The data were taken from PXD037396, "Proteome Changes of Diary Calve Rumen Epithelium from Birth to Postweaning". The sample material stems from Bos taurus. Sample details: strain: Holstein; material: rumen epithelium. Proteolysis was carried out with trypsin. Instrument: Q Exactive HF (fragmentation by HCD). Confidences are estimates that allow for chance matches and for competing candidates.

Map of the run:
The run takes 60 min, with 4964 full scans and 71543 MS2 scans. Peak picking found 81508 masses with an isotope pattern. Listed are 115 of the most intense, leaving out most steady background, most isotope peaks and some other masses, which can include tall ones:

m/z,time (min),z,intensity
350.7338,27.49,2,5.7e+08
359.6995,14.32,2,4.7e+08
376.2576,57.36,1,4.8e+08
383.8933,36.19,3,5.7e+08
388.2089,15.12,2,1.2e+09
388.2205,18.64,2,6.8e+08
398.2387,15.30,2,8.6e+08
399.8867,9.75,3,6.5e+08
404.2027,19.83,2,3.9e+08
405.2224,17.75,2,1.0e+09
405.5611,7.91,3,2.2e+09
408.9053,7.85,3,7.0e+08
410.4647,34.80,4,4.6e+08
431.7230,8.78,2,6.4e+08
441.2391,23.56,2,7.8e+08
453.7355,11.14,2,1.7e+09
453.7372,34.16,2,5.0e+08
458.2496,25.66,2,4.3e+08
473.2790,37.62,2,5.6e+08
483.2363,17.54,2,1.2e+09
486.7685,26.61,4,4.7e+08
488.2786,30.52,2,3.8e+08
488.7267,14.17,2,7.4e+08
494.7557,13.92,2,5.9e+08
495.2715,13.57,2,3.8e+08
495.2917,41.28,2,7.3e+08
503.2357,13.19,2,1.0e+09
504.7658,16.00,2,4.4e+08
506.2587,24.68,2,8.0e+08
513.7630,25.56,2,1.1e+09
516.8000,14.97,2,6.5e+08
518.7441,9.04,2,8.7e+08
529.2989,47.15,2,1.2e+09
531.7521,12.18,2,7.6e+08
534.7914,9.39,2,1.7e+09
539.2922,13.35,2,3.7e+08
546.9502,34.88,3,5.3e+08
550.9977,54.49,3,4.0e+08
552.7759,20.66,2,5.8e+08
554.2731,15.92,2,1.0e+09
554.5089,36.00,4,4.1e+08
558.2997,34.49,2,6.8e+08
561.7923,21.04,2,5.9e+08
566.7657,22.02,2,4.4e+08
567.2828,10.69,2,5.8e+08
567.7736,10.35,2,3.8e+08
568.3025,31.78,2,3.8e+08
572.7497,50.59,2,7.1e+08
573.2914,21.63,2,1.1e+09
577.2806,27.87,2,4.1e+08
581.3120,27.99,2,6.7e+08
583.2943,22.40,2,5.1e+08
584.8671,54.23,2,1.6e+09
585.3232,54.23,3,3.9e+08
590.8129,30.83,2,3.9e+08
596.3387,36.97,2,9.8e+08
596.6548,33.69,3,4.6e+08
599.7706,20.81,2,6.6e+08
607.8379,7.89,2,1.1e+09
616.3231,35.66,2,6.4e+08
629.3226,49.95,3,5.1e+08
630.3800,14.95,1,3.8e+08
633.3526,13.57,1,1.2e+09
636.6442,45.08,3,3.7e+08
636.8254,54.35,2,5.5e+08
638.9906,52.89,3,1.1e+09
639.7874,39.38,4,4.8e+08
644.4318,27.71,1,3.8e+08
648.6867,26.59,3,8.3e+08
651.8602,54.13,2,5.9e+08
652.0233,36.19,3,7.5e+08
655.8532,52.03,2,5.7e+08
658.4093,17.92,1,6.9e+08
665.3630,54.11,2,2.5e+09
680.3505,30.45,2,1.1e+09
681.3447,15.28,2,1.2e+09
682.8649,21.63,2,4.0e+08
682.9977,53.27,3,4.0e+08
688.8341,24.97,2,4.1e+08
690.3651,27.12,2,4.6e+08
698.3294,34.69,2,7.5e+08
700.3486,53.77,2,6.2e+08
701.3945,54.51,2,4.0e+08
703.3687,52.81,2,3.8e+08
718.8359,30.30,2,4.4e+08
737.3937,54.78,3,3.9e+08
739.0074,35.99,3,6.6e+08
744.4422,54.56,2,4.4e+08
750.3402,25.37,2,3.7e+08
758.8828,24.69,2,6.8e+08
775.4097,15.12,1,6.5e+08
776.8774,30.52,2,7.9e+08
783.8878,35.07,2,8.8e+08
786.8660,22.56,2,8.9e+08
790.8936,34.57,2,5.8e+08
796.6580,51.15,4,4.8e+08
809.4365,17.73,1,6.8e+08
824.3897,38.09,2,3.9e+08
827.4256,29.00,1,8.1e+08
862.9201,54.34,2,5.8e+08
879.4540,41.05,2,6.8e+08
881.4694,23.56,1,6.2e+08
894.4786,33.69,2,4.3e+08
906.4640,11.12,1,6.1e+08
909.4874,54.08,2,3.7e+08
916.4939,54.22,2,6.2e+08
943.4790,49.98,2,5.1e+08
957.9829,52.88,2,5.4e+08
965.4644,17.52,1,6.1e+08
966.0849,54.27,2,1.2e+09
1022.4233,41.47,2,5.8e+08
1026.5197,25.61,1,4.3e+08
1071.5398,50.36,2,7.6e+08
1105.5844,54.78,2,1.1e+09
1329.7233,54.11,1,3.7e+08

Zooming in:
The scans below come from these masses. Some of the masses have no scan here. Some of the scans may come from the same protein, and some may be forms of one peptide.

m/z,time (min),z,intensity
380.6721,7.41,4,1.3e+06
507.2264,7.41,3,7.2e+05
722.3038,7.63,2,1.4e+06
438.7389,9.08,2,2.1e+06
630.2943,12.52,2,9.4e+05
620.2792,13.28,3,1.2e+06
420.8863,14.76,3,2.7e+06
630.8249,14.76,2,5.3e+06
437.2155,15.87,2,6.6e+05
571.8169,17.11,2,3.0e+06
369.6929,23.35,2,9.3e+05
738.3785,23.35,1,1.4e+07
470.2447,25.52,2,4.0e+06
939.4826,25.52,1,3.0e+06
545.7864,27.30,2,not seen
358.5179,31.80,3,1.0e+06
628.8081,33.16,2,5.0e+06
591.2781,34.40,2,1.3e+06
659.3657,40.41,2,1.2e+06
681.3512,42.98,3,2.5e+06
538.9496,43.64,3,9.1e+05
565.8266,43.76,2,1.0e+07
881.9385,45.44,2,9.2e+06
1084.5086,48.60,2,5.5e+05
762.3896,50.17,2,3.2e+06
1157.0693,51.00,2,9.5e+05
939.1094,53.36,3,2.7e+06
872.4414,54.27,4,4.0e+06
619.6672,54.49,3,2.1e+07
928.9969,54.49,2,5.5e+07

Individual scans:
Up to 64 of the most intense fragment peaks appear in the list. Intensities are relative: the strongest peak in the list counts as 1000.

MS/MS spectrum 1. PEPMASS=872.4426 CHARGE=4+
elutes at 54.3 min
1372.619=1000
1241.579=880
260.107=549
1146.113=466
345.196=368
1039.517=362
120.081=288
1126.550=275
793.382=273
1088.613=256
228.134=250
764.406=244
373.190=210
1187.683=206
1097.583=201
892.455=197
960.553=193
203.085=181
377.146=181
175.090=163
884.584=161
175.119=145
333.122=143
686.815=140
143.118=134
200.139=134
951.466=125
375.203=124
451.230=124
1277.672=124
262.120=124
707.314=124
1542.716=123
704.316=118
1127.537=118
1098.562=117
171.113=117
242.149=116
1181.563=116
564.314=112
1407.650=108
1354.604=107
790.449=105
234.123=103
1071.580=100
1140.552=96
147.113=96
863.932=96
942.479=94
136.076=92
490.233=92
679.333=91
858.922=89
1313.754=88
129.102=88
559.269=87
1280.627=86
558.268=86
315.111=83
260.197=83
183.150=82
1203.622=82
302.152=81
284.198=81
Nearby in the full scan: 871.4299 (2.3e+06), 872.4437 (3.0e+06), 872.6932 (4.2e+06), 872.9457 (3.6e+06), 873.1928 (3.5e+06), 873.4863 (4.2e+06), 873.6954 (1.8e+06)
Peak annotations: y1 at 147.11; y2 at 260.20; y8 at 884.58; y11 at 1313.75; y18^2 at 1097.58; y19^2 at 1146.11; y19^3 at 764.41; y20^2 at 1203.62; b3 at 333.12; b6 at 707.31; y1-18 at 129.10; b3-18 at 315.11; b12-18 at 1372.62; INF internal at 375.20; NFD internal at 377.15; LNFD internal at 490.23; imm(F) at 120.08; imm(Y) at 136.08
Call: MSNINFLNFDPPIEEFHQHYEPLVTTLIK, probability 0.90
Source protein: Prenylcysteine oxidase 1 (PCYOX1, F1N2K1)

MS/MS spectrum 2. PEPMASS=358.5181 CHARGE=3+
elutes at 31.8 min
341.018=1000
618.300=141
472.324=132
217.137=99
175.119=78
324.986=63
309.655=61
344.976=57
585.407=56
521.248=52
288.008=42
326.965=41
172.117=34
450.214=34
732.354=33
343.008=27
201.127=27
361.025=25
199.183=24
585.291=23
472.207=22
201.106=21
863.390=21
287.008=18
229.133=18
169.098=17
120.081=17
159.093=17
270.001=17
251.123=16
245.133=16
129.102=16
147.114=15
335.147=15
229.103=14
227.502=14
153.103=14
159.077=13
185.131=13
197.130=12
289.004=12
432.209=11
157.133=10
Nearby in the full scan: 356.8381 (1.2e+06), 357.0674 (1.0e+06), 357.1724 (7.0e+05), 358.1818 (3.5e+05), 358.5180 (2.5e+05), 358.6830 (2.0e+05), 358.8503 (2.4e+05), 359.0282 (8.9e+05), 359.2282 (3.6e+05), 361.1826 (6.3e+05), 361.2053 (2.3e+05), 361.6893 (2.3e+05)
Peak annotations: y1 at 175.12; y2 at 335.15; y3 at 472.21; y4 at 585.29; y5 at 732.35; y6 at 863.39; y6^2 at 432.21; b7^2 at 450.21; imm(F) at 120.08
Call: LPMFLHC(cam)R, probability 0.90
Source protein: Deoxyribonuclease TATDN1 (TATDN1, Q148G4)

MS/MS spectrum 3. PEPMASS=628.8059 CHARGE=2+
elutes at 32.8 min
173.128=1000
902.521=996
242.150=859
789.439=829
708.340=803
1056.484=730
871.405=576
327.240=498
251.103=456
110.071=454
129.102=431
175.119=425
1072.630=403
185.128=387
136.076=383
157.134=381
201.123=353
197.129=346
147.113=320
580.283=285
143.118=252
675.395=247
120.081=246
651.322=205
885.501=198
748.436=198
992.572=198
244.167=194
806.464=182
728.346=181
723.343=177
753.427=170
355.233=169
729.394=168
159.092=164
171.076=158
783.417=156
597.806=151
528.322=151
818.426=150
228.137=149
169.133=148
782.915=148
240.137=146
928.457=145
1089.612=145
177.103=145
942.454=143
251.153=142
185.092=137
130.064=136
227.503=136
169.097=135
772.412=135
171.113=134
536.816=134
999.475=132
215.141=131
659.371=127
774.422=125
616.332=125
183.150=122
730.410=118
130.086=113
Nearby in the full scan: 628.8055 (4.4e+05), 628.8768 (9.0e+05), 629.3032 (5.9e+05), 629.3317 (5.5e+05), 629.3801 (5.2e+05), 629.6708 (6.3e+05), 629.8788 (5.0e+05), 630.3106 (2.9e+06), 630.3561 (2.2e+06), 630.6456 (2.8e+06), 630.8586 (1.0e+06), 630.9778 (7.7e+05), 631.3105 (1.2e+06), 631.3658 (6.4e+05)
Peak annotations: y1 at 175.12; y6 at 580.28; y7 at 651.32; y8 at 708.34; y9 at 871.41; y12 at 1056.48; b2 at 201.12; b3-18 at 240.14; a2 at 173.13; imm(F) at 120.08; imm(Y) at 136.08
Call: SLGGAYGAGGFGSR, probability 0.99
Source protein: Keratin, type II cytoskeletal 5 (KRT5, Q5XQN5) (or a close relative)

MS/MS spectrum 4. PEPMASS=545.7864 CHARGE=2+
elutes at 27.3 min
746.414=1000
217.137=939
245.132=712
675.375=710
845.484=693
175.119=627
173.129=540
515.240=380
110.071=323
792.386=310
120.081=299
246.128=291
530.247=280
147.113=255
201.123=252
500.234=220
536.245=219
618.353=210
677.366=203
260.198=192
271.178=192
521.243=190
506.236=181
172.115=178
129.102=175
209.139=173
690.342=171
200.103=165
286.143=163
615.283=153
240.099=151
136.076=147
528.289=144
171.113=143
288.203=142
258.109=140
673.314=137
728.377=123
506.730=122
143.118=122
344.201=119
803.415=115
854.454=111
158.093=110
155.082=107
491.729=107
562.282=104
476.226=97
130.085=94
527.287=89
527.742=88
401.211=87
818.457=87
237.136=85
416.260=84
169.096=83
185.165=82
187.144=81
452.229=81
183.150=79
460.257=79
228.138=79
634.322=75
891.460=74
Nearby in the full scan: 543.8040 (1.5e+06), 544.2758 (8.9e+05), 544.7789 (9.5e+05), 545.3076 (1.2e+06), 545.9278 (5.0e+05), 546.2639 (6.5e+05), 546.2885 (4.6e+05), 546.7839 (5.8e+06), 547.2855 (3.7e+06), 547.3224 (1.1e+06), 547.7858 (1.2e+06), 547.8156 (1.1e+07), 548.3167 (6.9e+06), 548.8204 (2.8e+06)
Peak annotations: y1 at 175.12; y3 at 401.21; y5 at 677.37; y6 at 792.39; y7 at 891.46; b3 at 200.10; b7 at 690.34; y1-17 at 158.09; imm(Y) at 136.08
Call: GAAVDYLPER, probability 0.90
Source protein: Prolyl 4-hydroxylase subunit alpha-1 (P4HA1, Q1RMU3)

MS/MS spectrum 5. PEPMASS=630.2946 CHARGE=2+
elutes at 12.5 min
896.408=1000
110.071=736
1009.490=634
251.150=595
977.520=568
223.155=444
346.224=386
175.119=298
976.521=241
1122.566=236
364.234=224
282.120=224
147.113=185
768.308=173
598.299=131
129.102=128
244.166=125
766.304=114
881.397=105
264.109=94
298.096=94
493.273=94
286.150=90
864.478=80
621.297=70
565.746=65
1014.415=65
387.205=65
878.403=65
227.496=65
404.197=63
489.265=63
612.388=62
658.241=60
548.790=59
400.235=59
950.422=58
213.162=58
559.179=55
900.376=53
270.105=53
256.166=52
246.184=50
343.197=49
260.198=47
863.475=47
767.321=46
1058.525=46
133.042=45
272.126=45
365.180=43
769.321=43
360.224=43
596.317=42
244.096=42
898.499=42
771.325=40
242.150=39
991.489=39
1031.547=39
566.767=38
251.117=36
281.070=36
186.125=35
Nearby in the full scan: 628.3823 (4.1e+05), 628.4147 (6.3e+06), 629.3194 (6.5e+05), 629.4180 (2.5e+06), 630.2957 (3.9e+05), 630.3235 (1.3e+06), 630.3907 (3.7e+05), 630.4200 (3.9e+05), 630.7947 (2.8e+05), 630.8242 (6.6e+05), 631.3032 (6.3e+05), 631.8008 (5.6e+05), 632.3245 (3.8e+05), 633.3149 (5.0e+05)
Peak annotations: y1 at 147.11; y2 at 246.18; y3 at 360.22; y4 at 489.27; b2 at 298.10; b4 at 559.18; b5 at 658.24; b6 at 771.33; b7 at 900.38; b8 at 1014.42; y1-18 at 129.10; y3-17 at 343.20; y8-64 at 898.50; y9-64 at 1058.53; a2 at 270.11; precursor-64^2 at 598.30; precursor-18^2 at 621.30; imm(H) at 110.07; imm(C(cam)) at 133.04
Call: HC(cam)NM(ox)VLENVK, probability 0.99
Source protein: Small nuclear ribonucleoprotein Sm D2 (SNRPD2, Q3SZF8)

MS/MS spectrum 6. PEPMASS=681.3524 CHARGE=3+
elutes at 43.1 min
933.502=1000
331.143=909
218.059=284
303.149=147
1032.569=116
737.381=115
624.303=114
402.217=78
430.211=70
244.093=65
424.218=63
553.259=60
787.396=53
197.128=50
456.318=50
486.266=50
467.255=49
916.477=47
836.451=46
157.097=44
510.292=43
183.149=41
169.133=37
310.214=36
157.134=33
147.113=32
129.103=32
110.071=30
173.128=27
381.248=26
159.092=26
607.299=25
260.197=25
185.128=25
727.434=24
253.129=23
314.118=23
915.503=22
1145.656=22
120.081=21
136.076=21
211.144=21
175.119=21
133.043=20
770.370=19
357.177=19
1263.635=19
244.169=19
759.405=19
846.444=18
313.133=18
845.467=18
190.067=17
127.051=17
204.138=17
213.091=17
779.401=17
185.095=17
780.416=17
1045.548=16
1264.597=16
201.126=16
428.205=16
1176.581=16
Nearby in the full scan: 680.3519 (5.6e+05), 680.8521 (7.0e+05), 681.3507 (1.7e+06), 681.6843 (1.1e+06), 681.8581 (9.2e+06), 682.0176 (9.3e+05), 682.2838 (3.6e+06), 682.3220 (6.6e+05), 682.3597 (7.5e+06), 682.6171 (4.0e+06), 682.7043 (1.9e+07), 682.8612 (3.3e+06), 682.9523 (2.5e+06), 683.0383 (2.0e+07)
Peak annotations: y1 at 147.11; y2 at 260.20; y4 at 456.32; y7 at 727.43; y11 at 1263.64; b2 at 157.10; b8 at 779.40; a2 at 129.10; imm(H) at 110.07; imm(F) at 120.08; imm(C(cam)) at 133.04
Call: VGADLSHVFC(cam)TQEAAPVIK, probability 0.90
Source protein: ATP-dependent (S)-NAD(P)H-hydrate dehydratase (NAXD, E1BNQ4)

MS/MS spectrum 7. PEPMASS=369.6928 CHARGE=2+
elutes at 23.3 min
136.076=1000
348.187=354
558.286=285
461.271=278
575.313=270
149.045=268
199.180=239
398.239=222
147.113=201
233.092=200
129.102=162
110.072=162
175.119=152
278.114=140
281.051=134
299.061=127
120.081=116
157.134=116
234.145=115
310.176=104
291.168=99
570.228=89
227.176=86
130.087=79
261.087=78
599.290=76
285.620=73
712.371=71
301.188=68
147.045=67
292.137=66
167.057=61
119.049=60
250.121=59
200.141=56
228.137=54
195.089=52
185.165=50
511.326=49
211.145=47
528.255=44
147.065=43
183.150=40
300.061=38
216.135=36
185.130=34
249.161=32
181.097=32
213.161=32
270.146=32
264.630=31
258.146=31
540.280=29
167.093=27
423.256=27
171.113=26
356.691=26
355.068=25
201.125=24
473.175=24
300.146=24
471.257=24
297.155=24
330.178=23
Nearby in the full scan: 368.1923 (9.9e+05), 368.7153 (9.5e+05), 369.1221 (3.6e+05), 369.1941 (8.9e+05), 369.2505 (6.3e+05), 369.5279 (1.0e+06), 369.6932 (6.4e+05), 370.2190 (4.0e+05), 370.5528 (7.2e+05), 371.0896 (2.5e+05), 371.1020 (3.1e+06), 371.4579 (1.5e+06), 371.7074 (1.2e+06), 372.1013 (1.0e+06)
Peak annotations: y1 at 147.11; y2 at 234.15; y3 at 291.17; y4 at 348.19; y5 at 461.27; y6 at 575.31; b2 at 278.11; y1-18 at 129.10; y1-17 at 130.09; y2-18 at 216.14; y4-18 at 330.18; y6-17 at 558.29; b2-17 at 261.09; a2 at 250.12; LG internal at 171.11; NL-28 internal at 200.14; NL internal at 228.14; imm(Y) at 136.08
Call: YNLGGSK, probability 0.99
Source protein: Keratin, type II cytoskeletal 5 (KRT5, Q5XQN5) (or a close relative)

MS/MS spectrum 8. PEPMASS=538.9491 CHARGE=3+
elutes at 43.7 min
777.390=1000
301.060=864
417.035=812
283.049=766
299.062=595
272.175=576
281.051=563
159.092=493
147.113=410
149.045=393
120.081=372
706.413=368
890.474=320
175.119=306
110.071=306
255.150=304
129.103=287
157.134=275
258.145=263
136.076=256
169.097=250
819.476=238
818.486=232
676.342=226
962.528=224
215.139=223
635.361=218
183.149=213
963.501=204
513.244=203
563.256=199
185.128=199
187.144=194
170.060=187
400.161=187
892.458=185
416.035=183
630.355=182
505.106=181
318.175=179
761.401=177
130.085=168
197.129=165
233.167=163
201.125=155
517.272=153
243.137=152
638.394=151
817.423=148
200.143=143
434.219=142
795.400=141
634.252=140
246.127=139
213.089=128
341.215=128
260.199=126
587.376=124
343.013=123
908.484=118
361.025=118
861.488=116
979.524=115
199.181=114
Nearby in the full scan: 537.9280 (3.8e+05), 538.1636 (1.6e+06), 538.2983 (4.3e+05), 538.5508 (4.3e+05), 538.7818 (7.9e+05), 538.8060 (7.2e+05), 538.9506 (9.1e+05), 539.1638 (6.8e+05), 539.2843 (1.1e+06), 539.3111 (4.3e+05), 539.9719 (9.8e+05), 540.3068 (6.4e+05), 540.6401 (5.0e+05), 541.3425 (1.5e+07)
Peak annotations: y1 at 147.11; y5 at 587.38; b3 at 400.16; b4 at 513.24; y1-18 at 129.10; y1-17 at 130.09; b12-18^2 at 676.34; imm(H) at 110.07; imm(F) at 120.08
Call: FHDIISDAEIEVVK, probability 0.90
Source protein: Prolyl 4-hydroxylase subunit alpha-1 (P4HA1, Q1RMU3)
Likely interfering peptide: WLTLEVC(cam)R/2 at m/z 538.78, with y1 at 175.12; y3 at 434.22; y4 at 563.26; y6 at 777.39; y7 at 890.47

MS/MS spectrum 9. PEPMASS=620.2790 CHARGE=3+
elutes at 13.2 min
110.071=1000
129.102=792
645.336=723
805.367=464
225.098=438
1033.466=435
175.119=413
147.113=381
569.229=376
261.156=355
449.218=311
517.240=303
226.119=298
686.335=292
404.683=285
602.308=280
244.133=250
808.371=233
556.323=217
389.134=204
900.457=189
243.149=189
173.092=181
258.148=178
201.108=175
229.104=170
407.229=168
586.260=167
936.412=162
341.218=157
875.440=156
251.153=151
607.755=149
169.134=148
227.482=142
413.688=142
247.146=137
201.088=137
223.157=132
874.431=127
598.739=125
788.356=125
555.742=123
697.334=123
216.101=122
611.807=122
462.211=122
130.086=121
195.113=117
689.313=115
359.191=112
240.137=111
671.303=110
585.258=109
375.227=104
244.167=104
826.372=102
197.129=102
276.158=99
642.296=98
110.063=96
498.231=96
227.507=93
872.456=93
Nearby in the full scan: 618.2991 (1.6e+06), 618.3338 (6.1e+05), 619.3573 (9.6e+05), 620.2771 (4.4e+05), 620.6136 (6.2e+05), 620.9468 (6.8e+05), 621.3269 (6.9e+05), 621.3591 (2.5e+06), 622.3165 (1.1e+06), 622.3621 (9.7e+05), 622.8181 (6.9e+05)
Peak annotations: y1 at 147.11; y2 at 261.16; y4 at 449.22; y6 at 645.34; y7 at 805.37; y8 at 936.41; y9 at 1033.47; y9^2 at 517.24; b2 at 225.10; b5 at 569.23; b6 at 697.33; b7 at 826.37; b7^2 at 413.69; b8^2 at 462.21; b10^2 at 607.76; y1-18 at 129.10; y1-17 at 130.09; y2-17 at 244.13; y7-17 at 788.36; b7-18 at 808.37; b7-18^2 at 404.68; b10-18^2 at 598.74; PV-28 internal at 169.13; PV internal at 197.13; PMC(cam) internal at 389.13; imm(H) at 110.07
Call: HSQTDKEPMC(cam)PVGMNK, probability 0.99
Source protein: Collagen type IV alpha 2 chain (COL4A2, F1N7Q7)

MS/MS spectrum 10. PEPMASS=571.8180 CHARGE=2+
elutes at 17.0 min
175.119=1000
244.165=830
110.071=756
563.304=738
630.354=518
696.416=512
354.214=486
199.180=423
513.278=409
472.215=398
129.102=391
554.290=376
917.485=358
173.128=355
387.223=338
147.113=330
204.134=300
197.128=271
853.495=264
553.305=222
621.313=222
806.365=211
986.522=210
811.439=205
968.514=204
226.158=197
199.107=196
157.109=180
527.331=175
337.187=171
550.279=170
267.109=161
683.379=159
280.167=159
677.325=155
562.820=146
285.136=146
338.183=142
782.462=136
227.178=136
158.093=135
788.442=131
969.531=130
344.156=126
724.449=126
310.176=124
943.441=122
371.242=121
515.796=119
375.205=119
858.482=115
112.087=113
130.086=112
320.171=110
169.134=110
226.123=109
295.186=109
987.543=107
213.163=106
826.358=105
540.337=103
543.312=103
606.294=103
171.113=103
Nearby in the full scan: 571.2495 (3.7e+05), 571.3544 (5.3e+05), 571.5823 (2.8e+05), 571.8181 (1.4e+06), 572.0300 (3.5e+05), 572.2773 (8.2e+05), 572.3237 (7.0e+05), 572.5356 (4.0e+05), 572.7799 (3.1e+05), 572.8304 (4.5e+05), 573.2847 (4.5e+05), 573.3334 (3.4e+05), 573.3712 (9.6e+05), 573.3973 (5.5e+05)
Peak annotations: y1 at 175.12; y6 at 630.35; y8 at 858.48; y9 at 986.52; b4 at 513.28; b6 at 683.38; b7 at 782.46; b9 at 968.51; y1-18 at 157.11; y1-17 at 158.09; y3-17 at 344.16; precursor-18^2 at 562.82; precursor-17^2 at 563.30; imm(R-17) at 112.09
Call: RQLDGIVGER, probability 0.99
Source protein: Keratin, type II cytoskeletal 5 (KRT5, Q5XQN5) (or a close relative)

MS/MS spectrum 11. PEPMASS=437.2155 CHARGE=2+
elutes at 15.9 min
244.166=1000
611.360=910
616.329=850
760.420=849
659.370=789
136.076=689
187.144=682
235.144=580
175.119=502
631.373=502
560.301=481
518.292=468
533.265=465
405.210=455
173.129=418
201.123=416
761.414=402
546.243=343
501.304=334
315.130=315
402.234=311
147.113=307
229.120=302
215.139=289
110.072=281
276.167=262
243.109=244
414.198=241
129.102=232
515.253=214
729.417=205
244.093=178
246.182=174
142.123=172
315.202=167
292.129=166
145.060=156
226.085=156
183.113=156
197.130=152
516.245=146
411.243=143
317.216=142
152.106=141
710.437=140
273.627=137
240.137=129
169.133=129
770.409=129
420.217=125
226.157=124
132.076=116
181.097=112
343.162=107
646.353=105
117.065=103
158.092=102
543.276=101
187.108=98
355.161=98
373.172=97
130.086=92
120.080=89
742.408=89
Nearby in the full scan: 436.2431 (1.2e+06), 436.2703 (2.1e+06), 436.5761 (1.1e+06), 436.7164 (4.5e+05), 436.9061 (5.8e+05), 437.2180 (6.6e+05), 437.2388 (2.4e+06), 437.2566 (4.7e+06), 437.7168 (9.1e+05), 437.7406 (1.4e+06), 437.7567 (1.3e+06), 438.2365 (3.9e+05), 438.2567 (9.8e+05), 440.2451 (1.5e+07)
Peak annotations: y1 at 175.12; y5 at 546.24; y5^2 at 273.63; b2 at 229.12; y1-17 at 158.09; a2 at 201.12
Call: LDVPC(cam)GGR, probability 0.90
Source protein: Collagen type IV alpha 2 chain (COL4A2, F1N7Q7)
Likely interfering peptide: LTVNEAVK/2 at m/z 437.26, with y1 at 147.11; b2 at 215.14; y2 at 246.18; y3 at 317.22; y5 at 560.30; y6 at 659.37; y7 at 760.42

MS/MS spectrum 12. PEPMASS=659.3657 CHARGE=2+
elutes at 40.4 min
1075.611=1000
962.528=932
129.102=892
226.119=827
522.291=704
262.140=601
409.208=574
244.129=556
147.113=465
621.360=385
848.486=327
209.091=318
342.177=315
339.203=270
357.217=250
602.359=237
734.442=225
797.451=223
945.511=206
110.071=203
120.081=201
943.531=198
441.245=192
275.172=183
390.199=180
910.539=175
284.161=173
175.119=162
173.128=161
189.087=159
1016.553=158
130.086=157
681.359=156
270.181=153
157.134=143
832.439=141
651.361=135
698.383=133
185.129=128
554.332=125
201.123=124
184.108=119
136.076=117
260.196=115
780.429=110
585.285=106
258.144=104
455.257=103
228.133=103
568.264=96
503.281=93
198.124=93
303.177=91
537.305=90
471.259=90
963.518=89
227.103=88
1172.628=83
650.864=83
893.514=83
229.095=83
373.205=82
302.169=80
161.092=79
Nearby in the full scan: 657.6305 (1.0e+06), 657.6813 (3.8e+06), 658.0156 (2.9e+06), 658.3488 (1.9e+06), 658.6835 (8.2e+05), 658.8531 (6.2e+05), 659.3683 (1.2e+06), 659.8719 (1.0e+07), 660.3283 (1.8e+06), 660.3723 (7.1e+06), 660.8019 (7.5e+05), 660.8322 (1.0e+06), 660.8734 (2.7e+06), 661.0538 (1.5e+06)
Peak annotations: y1 at 147.11; y2 at 275.17; y3 at 390.20; y4 at 503.28; y7 at 832.44; y8 at 945.51; y9 at 1016.55; b2 at 189.09; b3 at 302.17; b4 at 373.21; y1-18 at 129.10; y1-17 at 130.09; y2-17 at 258.14; b3-18 at 284.16; b8-18 at 797.45; b9-18 at 910.54; a2 at 161.09; precursor-17^2 at 650.86
Call: TSIAIDTIIN(deam)QK, probability 0.95
Source protein: ATP synthase F(1) complex subunit alpha, mitochondrial (ATP5F1A, P19483)

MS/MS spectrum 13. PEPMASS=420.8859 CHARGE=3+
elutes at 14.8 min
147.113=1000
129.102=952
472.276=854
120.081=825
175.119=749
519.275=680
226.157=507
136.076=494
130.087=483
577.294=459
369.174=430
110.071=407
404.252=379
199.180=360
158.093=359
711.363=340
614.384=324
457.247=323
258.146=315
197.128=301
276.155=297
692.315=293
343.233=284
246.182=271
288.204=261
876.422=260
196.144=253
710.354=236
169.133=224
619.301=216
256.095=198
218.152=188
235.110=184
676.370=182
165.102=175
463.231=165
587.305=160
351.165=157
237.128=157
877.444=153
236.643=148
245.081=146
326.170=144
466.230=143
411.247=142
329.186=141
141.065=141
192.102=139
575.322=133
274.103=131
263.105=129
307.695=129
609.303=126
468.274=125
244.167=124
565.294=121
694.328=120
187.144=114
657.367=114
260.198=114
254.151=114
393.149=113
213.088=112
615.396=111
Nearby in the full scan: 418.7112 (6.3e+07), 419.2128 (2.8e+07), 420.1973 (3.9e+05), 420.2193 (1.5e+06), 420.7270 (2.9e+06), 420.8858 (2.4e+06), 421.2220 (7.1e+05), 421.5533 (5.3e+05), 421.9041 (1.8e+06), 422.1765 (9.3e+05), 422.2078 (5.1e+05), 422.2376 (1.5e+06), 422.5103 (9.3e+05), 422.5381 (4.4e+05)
Peak annotations: y1 at 147.11; y2 at 246.18; y4 at 404.25; y5 at 519.28; y8 at 876.42; y1-18 at 129.10; y1-17 at 130.09; y11-17^2 at 565.29; a2 at 158.09
Call: NAAKDEIDSAVK, probability 0.90
Source protein: Tryptophan--tRNA ligase, cytoplasmic (WARS1, P17248)

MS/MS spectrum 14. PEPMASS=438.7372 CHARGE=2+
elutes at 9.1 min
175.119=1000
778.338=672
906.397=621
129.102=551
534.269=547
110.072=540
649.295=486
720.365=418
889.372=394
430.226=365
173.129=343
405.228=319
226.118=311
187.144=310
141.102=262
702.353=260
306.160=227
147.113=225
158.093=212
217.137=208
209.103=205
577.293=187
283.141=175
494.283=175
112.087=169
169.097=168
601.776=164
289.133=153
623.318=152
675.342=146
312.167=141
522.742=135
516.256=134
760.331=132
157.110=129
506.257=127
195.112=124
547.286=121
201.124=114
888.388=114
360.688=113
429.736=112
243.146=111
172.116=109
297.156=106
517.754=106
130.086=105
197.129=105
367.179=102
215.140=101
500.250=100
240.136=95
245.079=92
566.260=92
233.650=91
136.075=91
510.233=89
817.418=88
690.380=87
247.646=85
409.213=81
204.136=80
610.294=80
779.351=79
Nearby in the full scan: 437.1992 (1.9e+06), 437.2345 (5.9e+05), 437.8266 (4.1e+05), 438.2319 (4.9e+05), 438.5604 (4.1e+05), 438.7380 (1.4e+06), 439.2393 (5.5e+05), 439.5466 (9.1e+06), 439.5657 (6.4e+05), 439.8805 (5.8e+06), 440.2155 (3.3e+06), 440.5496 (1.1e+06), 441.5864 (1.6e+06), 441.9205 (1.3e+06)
Peak annotations: y1 at 175.12; y4 at 510.23; y5 at 623.32; y5^2 at 312.17; y6 at 720.37; y6^2 at 360.69; b6 at 702.35; y1-18 at 157.11; y1-17 at 158.09; precursor-18^2 at 429.74; precursor-17^2 at 430.23; imm(R-17) at 112.09; imm(Y) at 136.08
Call: RPLGYDR, probability 0.90
Source protein: Dolichyl-diphosphooligosaccharide--protein glycosyltransferase subunit STT3A (STT3A, Q2KJI2)

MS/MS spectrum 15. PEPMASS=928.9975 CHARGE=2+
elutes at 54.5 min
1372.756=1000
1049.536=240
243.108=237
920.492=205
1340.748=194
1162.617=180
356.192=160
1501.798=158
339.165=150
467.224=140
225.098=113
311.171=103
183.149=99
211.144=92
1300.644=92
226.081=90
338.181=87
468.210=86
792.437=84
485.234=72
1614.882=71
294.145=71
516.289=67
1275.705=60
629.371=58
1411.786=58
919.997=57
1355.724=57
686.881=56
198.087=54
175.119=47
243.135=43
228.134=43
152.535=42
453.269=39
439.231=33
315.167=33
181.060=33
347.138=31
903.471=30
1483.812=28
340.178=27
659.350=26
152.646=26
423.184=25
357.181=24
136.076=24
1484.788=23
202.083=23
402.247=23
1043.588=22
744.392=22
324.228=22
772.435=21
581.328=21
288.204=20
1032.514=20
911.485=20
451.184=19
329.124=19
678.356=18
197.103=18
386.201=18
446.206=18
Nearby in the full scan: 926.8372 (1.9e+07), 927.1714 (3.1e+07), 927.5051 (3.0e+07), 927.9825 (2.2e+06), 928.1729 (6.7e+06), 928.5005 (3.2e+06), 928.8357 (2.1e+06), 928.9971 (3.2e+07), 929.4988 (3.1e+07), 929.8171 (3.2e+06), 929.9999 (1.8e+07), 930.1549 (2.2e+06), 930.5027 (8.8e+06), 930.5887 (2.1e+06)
Peak annotations: y1 at 175.12; y2 at 288.20; y3 at 402.25; y4 at 516.29; y5 at 629.37; y6 at 792.44; y7 at 920.49; y8 at 1049.54; y9 at 1162.62; y10 at 1275.71; y11 at 1372.76; y11^2 at 686.88; y12 at 1501.80; y13 at 1614.88; b2 at 243.11; b3 at 356.19; b4 at 485.23; y7-17 at 903.47; y8-17 at 1032.51; y11-17 at 1355.72; b2-18 at 225.10; b2-17 at 226.08; b3-18 at 338.18; b3-17 at 339.17; b4-18 at 467.22; b4-17 at 468.21; precursor-18^2 at 920.00; PL-28 internal at 183.15; PL internal at 211.14; NL internal at 228.13; LE internal at 243.14; PLL internal at 324.23; LEPL internal at 453.27; PLLEQ internal at 581.33; PLLEQY internal at 744.39; imm(Y) at 136.08
Call: QNLEPLLEQYINNLR, probability 0.99
Source protein: Keratin, type II cytoskeletal 5 (KRT5, Q5XQN5) (or a close relative)

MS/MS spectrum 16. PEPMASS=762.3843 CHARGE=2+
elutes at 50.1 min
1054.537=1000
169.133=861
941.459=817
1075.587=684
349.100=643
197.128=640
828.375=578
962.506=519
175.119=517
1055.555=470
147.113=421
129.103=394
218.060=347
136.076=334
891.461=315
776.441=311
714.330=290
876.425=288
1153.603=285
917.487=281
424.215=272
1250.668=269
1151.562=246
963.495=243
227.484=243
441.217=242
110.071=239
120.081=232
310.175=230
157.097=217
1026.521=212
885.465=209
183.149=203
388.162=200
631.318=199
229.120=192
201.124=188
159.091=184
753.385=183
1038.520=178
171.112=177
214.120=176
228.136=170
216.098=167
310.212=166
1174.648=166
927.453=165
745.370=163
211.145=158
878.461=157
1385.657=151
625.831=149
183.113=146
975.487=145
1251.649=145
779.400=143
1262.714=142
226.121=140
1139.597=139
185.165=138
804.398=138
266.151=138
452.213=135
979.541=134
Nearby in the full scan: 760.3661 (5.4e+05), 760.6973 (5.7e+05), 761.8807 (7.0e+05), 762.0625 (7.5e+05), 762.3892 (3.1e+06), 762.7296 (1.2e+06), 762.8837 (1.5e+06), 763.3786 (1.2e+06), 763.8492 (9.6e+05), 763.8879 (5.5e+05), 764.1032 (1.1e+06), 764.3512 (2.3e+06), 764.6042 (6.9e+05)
Peak annotations: y1 at 147.11; y2 at 310.18; y3 at 441.22; y5 at 714.33; y6 at 828.38; y7 at 941.46; y8 at 1054.54; y9 at 1153.60; y10 at 1250.67; y10^2 at 625.83; y1-18 at 129.10; b5-18 at 452.21; precursor-18^2 at 753.39; PVL internal at 310.21; LNC(cam) internal at 388.16; imm(Y) at 136.08
Call: EGSPVLLNC(cam)LMYK, probability 0.99
Source protein: Dolichyl-diphosphooligosaccharide--protein glycosyltransferase subunit STT3A (STT3A, Q2KJI2)

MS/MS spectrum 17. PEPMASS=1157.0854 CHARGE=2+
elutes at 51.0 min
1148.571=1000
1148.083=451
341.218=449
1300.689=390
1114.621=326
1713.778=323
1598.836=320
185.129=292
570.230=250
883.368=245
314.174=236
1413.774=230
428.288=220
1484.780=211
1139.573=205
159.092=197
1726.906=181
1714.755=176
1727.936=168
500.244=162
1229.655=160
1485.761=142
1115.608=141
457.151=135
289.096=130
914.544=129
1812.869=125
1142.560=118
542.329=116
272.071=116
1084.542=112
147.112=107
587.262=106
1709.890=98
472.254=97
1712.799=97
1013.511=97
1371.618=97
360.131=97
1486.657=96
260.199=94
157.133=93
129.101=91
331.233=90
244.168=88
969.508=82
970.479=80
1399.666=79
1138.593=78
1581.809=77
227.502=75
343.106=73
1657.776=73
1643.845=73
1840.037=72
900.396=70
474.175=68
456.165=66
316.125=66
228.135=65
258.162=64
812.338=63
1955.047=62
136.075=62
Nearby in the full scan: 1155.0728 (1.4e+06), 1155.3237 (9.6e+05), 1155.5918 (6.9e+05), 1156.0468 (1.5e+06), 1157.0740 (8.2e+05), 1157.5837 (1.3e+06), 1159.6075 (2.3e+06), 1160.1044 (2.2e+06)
Peak annotations: y1 at 147.11; y2 at 260.20; y3 at 331.23; y8 at 914.54; y10 at 1114.62; y11 at 1229.66; y12 at 1300.69; y13 at 1413.77; y14 at 1484.78; y15 at 1598.84; y16 at 1726.91; b2 at 289.10; b3 at 360.13; b4 at 474.18; b5 at 587.26; b8 at 900.40; b10 at 1084.54; y1-18 at 129.10; y15-17 at 1581.81; y16-17 at 1709.89; b2-17 at 272.07; b3-17 at 343.11; b4-18 at 456.17; b4-17 at 457.15; b5-17 at 570.23; b7-17 at 812.34; b8-17 at 883.37; precursor-18^2 at 1148.08; precursor-17^2 at 1148.57; AI-28 internal at 157.13; AI internal at 185.13; NL internal at 228.14
Call: QC(cam)ANLQNAIADAEQRGELALK, probability 0.99
Source protein: Keratin, type II cytoskeletal 5 (KRT5, Q5XQN5) (or a close relative)

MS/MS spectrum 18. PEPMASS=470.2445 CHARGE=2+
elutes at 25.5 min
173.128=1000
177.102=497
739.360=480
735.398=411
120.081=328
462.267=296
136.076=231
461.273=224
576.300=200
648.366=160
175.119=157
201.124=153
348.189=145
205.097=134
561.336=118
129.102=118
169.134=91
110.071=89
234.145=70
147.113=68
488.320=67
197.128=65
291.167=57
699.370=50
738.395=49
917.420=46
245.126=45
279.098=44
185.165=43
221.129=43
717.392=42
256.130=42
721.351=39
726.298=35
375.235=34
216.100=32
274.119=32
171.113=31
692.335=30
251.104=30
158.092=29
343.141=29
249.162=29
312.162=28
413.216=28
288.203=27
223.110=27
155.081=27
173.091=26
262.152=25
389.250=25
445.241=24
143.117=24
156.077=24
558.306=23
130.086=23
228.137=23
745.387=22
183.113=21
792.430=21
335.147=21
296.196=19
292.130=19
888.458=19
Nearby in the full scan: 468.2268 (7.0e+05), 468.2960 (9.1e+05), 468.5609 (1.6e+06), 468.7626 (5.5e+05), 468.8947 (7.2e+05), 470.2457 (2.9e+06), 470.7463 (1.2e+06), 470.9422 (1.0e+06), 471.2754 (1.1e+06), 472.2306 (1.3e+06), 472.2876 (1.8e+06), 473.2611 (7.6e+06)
Relative to scan 7, this peptide measures about 201.10 Da heavier. Recurring here: scan 7's y1, y2, y3, y4 and y5.
Peak annotations: y1 at 147.11; y2 at 234.15; y3 at 291.17; y4 at 348.19; y5 at 461.27; y6 at 576.30; y7 at 739.36; b2 at 201.12; y1-18 at 129.10; y1-17 at 130.09; y7-18 at 721.35; b2-18 at 183.11; a2 at 173.13; LG-28 internal at 143.12; LG internal at 171.11; LGG internal at 228.14; YN(deam)-28 internal at 251.10; YN(deam) internal at 279.10; imm(Y) at 136.08
Call: SLYN(deam)LGGSK, probability 0.99
Source protein: Keratin, type II cytoskeletal 5 (KRT5, Q5XQN5) (or a close relative)

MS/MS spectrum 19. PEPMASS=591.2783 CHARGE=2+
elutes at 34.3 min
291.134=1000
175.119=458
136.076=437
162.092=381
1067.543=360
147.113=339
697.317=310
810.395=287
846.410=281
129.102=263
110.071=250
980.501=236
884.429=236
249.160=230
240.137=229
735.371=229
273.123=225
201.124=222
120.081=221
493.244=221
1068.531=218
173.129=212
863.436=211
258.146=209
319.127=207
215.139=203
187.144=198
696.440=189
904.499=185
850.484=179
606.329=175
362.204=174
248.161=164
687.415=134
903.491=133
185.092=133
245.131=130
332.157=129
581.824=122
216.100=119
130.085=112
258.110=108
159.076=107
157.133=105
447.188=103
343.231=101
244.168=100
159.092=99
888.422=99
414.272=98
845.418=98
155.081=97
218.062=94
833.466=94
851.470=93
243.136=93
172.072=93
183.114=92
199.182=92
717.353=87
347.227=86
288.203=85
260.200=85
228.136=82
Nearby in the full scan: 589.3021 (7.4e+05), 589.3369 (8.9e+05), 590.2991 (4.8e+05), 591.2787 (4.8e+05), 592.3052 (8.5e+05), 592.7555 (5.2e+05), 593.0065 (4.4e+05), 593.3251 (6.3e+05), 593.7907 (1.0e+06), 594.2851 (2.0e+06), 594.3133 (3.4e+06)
Peak annotations: y1 at 147.11; y2 at 248.16; y3 at 362.20; y4 at 493.24; y5 at 606.33; y6 at 735.37; y7 at 863.44; b2 at 319.13; b3 at 447.19; y1-18 at 129.10; y1-17 at 130.09; y7-18 at 845.42; y7-17 at 846.41; a2 at 291.13; imm(Y) at 136.08
Call: (+26)-EYQELMNTK, probability 0.90
Source protein: Keratin, type II cytoskeletal 5 (KRT5, Q5XQN5) (or a close relative)

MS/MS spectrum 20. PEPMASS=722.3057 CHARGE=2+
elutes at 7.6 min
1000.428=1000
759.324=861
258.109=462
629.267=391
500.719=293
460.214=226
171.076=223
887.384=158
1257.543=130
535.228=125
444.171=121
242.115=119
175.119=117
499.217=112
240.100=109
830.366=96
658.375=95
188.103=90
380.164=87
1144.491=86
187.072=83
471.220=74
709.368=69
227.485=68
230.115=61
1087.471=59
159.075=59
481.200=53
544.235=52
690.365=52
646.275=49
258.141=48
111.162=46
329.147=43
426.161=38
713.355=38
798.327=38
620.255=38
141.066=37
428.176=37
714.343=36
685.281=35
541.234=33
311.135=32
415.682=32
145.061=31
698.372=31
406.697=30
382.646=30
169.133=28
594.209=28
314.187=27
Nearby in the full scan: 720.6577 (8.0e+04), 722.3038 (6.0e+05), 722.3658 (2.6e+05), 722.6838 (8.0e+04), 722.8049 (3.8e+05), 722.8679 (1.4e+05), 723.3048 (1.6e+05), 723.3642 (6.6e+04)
Peak annotations: y1 at 175.12; y4 at 460.21; y6 at 646.28; y7 at 759.32; y7^2 at 380.16; y8 at 830.37; y8^2 at 415.68; y9 at 887.38; y10 at 1000.43; y10^2 at 500.72; y11 at 1087.47; y11^2 at 544.24; y12 at 1144.49; y13 at 1257.54; y13^2 at 629.27; b2 at 187.07; b5 at 444.17; b8 at 685.28; b9 at 798.33; y11-18^2 at 535.23; y13-18^2 at 620.26; b5-18 at 426.16; a2 at 159.08; GS internal at 145.06; P(ox)G internal at 171.08; P(ox)GA internal at 242.12; P(ox)GS internal at 258.11; SP(ox)GA internal at 329.15; P(ox)GSP(ox)G internal at 428.18; P(ox)GSP(ox)GA internal at 499.22
Call: GEP(ox)GSP(ox)GAP(ox)GEP(ox)GDR, probability 0.75
Source protein: Collagen type IV alpha 2 chain (COL4A2, F1N7Q7), if the peptide is right

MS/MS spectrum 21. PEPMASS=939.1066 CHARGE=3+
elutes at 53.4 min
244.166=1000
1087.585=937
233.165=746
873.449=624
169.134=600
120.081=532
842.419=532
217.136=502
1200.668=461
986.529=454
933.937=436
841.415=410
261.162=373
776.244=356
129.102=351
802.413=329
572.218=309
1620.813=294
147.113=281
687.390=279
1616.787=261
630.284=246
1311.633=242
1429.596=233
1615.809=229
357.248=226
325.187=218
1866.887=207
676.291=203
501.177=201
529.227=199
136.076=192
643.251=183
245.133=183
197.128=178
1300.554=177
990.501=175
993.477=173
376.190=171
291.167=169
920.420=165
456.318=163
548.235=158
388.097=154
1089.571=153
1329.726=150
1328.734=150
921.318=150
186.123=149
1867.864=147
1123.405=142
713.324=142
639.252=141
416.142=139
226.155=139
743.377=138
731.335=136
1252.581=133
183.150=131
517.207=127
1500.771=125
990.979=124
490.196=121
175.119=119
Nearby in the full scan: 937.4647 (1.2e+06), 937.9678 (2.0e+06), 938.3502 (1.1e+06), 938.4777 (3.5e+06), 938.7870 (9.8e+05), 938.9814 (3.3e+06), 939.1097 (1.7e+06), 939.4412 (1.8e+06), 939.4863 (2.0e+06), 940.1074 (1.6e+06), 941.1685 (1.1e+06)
Peak annotations: y1 at 147.11; y3 at 291.17; y9 at 993.48; y11 at 1300.55; y12 at 1429.60; y16 at 1866.89; y16^2 at 933.94; y17^2 at 990.50; b2 at 245.13; y1-18 at 129.10; y2-18 at 186.12; a2 at 217.14; imm(F) at 120.08
Call: LMSSNSTDLPLNIEC(cam)FMNDKDVSGK, probability 0.90
Source protein: Heat shock protein 105 kDa (HSPH1, Q0IIM3)
Likely interfering peptide: FLDGDQLTLADC(cam)GLLPK/2 at m/z 938.48, with y2 at 244.17; b2 at 261.16; y3 at 357.25; b3 at 376.19; b5 at 548.24; b6 at 676.29; y6 at 687.39; y7 at 802.41; y8 at 873.45; y10 at 1087.59; y11 at 1200.67; y12 at 1328.73; y14 at 1500.77; y15 at 1615.81

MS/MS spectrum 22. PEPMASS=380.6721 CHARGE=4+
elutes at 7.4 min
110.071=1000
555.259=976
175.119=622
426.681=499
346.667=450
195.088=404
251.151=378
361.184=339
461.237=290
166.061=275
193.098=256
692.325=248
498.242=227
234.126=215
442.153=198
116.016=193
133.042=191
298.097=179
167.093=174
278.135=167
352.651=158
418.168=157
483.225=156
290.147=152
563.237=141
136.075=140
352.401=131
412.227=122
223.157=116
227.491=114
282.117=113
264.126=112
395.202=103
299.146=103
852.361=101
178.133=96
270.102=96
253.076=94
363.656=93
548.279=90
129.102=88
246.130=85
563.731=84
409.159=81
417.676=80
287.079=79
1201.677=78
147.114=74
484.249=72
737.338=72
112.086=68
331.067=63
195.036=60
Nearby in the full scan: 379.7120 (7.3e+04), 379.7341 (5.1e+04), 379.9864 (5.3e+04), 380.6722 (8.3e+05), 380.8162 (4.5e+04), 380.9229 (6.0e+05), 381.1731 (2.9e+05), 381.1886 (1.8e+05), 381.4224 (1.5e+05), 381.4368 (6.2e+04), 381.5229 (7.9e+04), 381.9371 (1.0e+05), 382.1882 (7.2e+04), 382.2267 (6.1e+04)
Peak annotations: y1 at 175.12; y2 at 290.15; y3 at 361.18; y4 at 498.24; y5 at 555.26; y5^2 at 278.14; y6 at 692.33; y6^2 at 346.67; y7 at 852.36; y7^2 at 426.68; y8^2 at 483.23; y9^2 at 563.24; y12^4 at 352.40; b2 at 251.15; b4 at 395.20; y7-18^2 at 417.68; y7-17^2 at 418.17; a2 at 223.16; HG-28 internal at 167.09; HG internal at 195.09; C(cam)H-28 internal at 270.10; C(cam)H internal at 298.10; HGSC(cam) internal at 442.15; imm(H) at 110.07; imm(R-17) at 112.09; imm(C(cam)) at 133.04; y12^4 isotope at 352.65
Call: LHGSC(cam)LC(cam)HGHADR, probability 0.99
Source protein: Laminin subunit beta 3 (LAMB3, F1MMK1)

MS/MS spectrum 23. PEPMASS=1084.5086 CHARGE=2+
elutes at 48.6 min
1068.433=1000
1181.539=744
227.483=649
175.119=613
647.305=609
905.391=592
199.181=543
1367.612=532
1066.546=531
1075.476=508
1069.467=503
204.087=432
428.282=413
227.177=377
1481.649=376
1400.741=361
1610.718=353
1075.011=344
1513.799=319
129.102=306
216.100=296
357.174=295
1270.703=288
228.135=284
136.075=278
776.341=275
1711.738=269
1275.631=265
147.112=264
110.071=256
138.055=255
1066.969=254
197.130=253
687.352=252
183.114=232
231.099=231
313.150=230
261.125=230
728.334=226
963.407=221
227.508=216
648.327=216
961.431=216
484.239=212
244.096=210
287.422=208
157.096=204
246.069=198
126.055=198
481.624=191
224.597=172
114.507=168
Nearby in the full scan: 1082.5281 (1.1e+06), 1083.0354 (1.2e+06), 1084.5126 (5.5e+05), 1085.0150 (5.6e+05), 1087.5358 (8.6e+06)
Peak annotations: y1 at 147.11; y6 at 647.31; y7 at 776.34; y8 at 905.39; y9 at 1068.43; y10 at 1181.54; y11 at 1367.61; y12 at 1481.65; y13 at 1610.72; y14 at 1711.74; b2 at 227.18; b6 at 687.35; y1-18 at 129.10; a2 at 199.18; imm(Y) at 136.08
Call: LLTETENWLYEEGEDQAK, probability 0.99
Source protein: Heat shock protein 105 kDa (HSPH1, Q0IIM3)

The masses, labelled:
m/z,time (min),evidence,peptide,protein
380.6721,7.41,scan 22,LHGSC(cam)LC(cam)HGHADR,LAMB3
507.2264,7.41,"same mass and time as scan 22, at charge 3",LHGSC(cam)LC(cam)HGHADR,LAMB3
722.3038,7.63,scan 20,GEP(ox)GSP(ox)GAP(ox)GEP(ox)GDR (uncertain),"COL4A2, if the peptide is right"
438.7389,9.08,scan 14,RPLGYDR,STT3A
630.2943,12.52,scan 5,HC(cam)NM(ox)VLENVK,SNRPD2
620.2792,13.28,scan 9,HSQTDKEPMC(cam)PVGMNK,COL4A2
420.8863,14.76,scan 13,NAAKDEIDSAVK,WARS1
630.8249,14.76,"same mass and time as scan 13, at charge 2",NAAKDEIDSAVK,WARS1
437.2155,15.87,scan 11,LDVPC(cam)GGR,COL4A2
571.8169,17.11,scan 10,RQLDGIVGER,KRT5 (or a close relative)
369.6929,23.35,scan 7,YNLGGSK,KRT5 (or a close relative)
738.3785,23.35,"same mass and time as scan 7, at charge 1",YNLGGSK,KRT5 (or a close relative)
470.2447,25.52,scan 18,SLYN(deam)LGGSK,KRT5 (or a close relative)
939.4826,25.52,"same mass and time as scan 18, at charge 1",SLYN(deam)LGGSK,KRT5 (or a close relative)
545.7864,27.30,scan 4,GAAVDYLPER,P4HA1
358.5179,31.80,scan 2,LPMFLHC(cam)R,TATDN1
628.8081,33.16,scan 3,SLGGAYGAGGFGSR,KRT5 (or a close relative)
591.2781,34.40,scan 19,(+26)-EYQELMNTK,KRT5 (or a close relative)
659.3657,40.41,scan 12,TSIAIDTIIN(deam)QK,ATP5F1A
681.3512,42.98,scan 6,VGADLSHVFC(cam)TQEAAPVIK,NAXD
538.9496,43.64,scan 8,FHDIISDAEIEVVK,P4HA1
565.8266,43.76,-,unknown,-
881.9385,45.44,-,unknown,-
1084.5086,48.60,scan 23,LLTETENWLYEEGEDQAK,HSPH1
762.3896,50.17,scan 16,EGSPVLLNC(cam)LMYK,STT3A
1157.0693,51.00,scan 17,QC(cam)ANLQNAIADAEQRGELALK,KRT5 (or a close relative)
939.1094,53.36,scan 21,LMSSNSTDLPLNIEC(cam)FMNDKDVSGK,HSPH1
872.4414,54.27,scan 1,MSNINFLNFDPPIEEFHQHYEPLVTTLIK,PCYOX1
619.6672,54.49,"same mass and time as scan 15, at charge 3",QNLEPLLEQYINNLR,KRT5 (or a close relative)
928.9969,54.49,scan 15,QNLEPLLEQYINNLR,KRT5 (or a close relative)

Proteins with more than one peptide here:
- Scans 3, 7, 10, 15, 17, 18 and 19: 7 peptides of Keratin, type II cytoskeletal 5 (KRT5, Q5XQN5). These scans cover residues 50-72, 214-238, 407-427 and 453-461 of its 601 residues. 3 of the peptides could also come from a close relative.
- Scans 4 and 8: 2 peptides of Prolyl 4-hydroxylase subunit alpha-1 (P4HA1, Q1RMU3). These scans cover residues 277-286 and 340-353 of its 534 residues.
- Scans 9 and 11: 2 peptides of Collagen type IV alpha 2 chain (COL4A2, F1N7Q7). These scans cover residues 38-45 and 1493-1508 of its 1710 residues. Scan 20 may belong here too.
- Scans 14 and 16: 2 peptides of Dolichyl-diphosphooligosaccharide--protein glycosyltransferase subunit STT3A (STT3A, Q2KJI2). These scans cover residues 629-641 and 656-662 of its 705 residues.
- Scans 21 and 23: 2 peptides of Heat shock protein 105 kDa (HSPH1, Q0IIM3). These scans cover residues 276-300 and 669-686 of its 859 residues.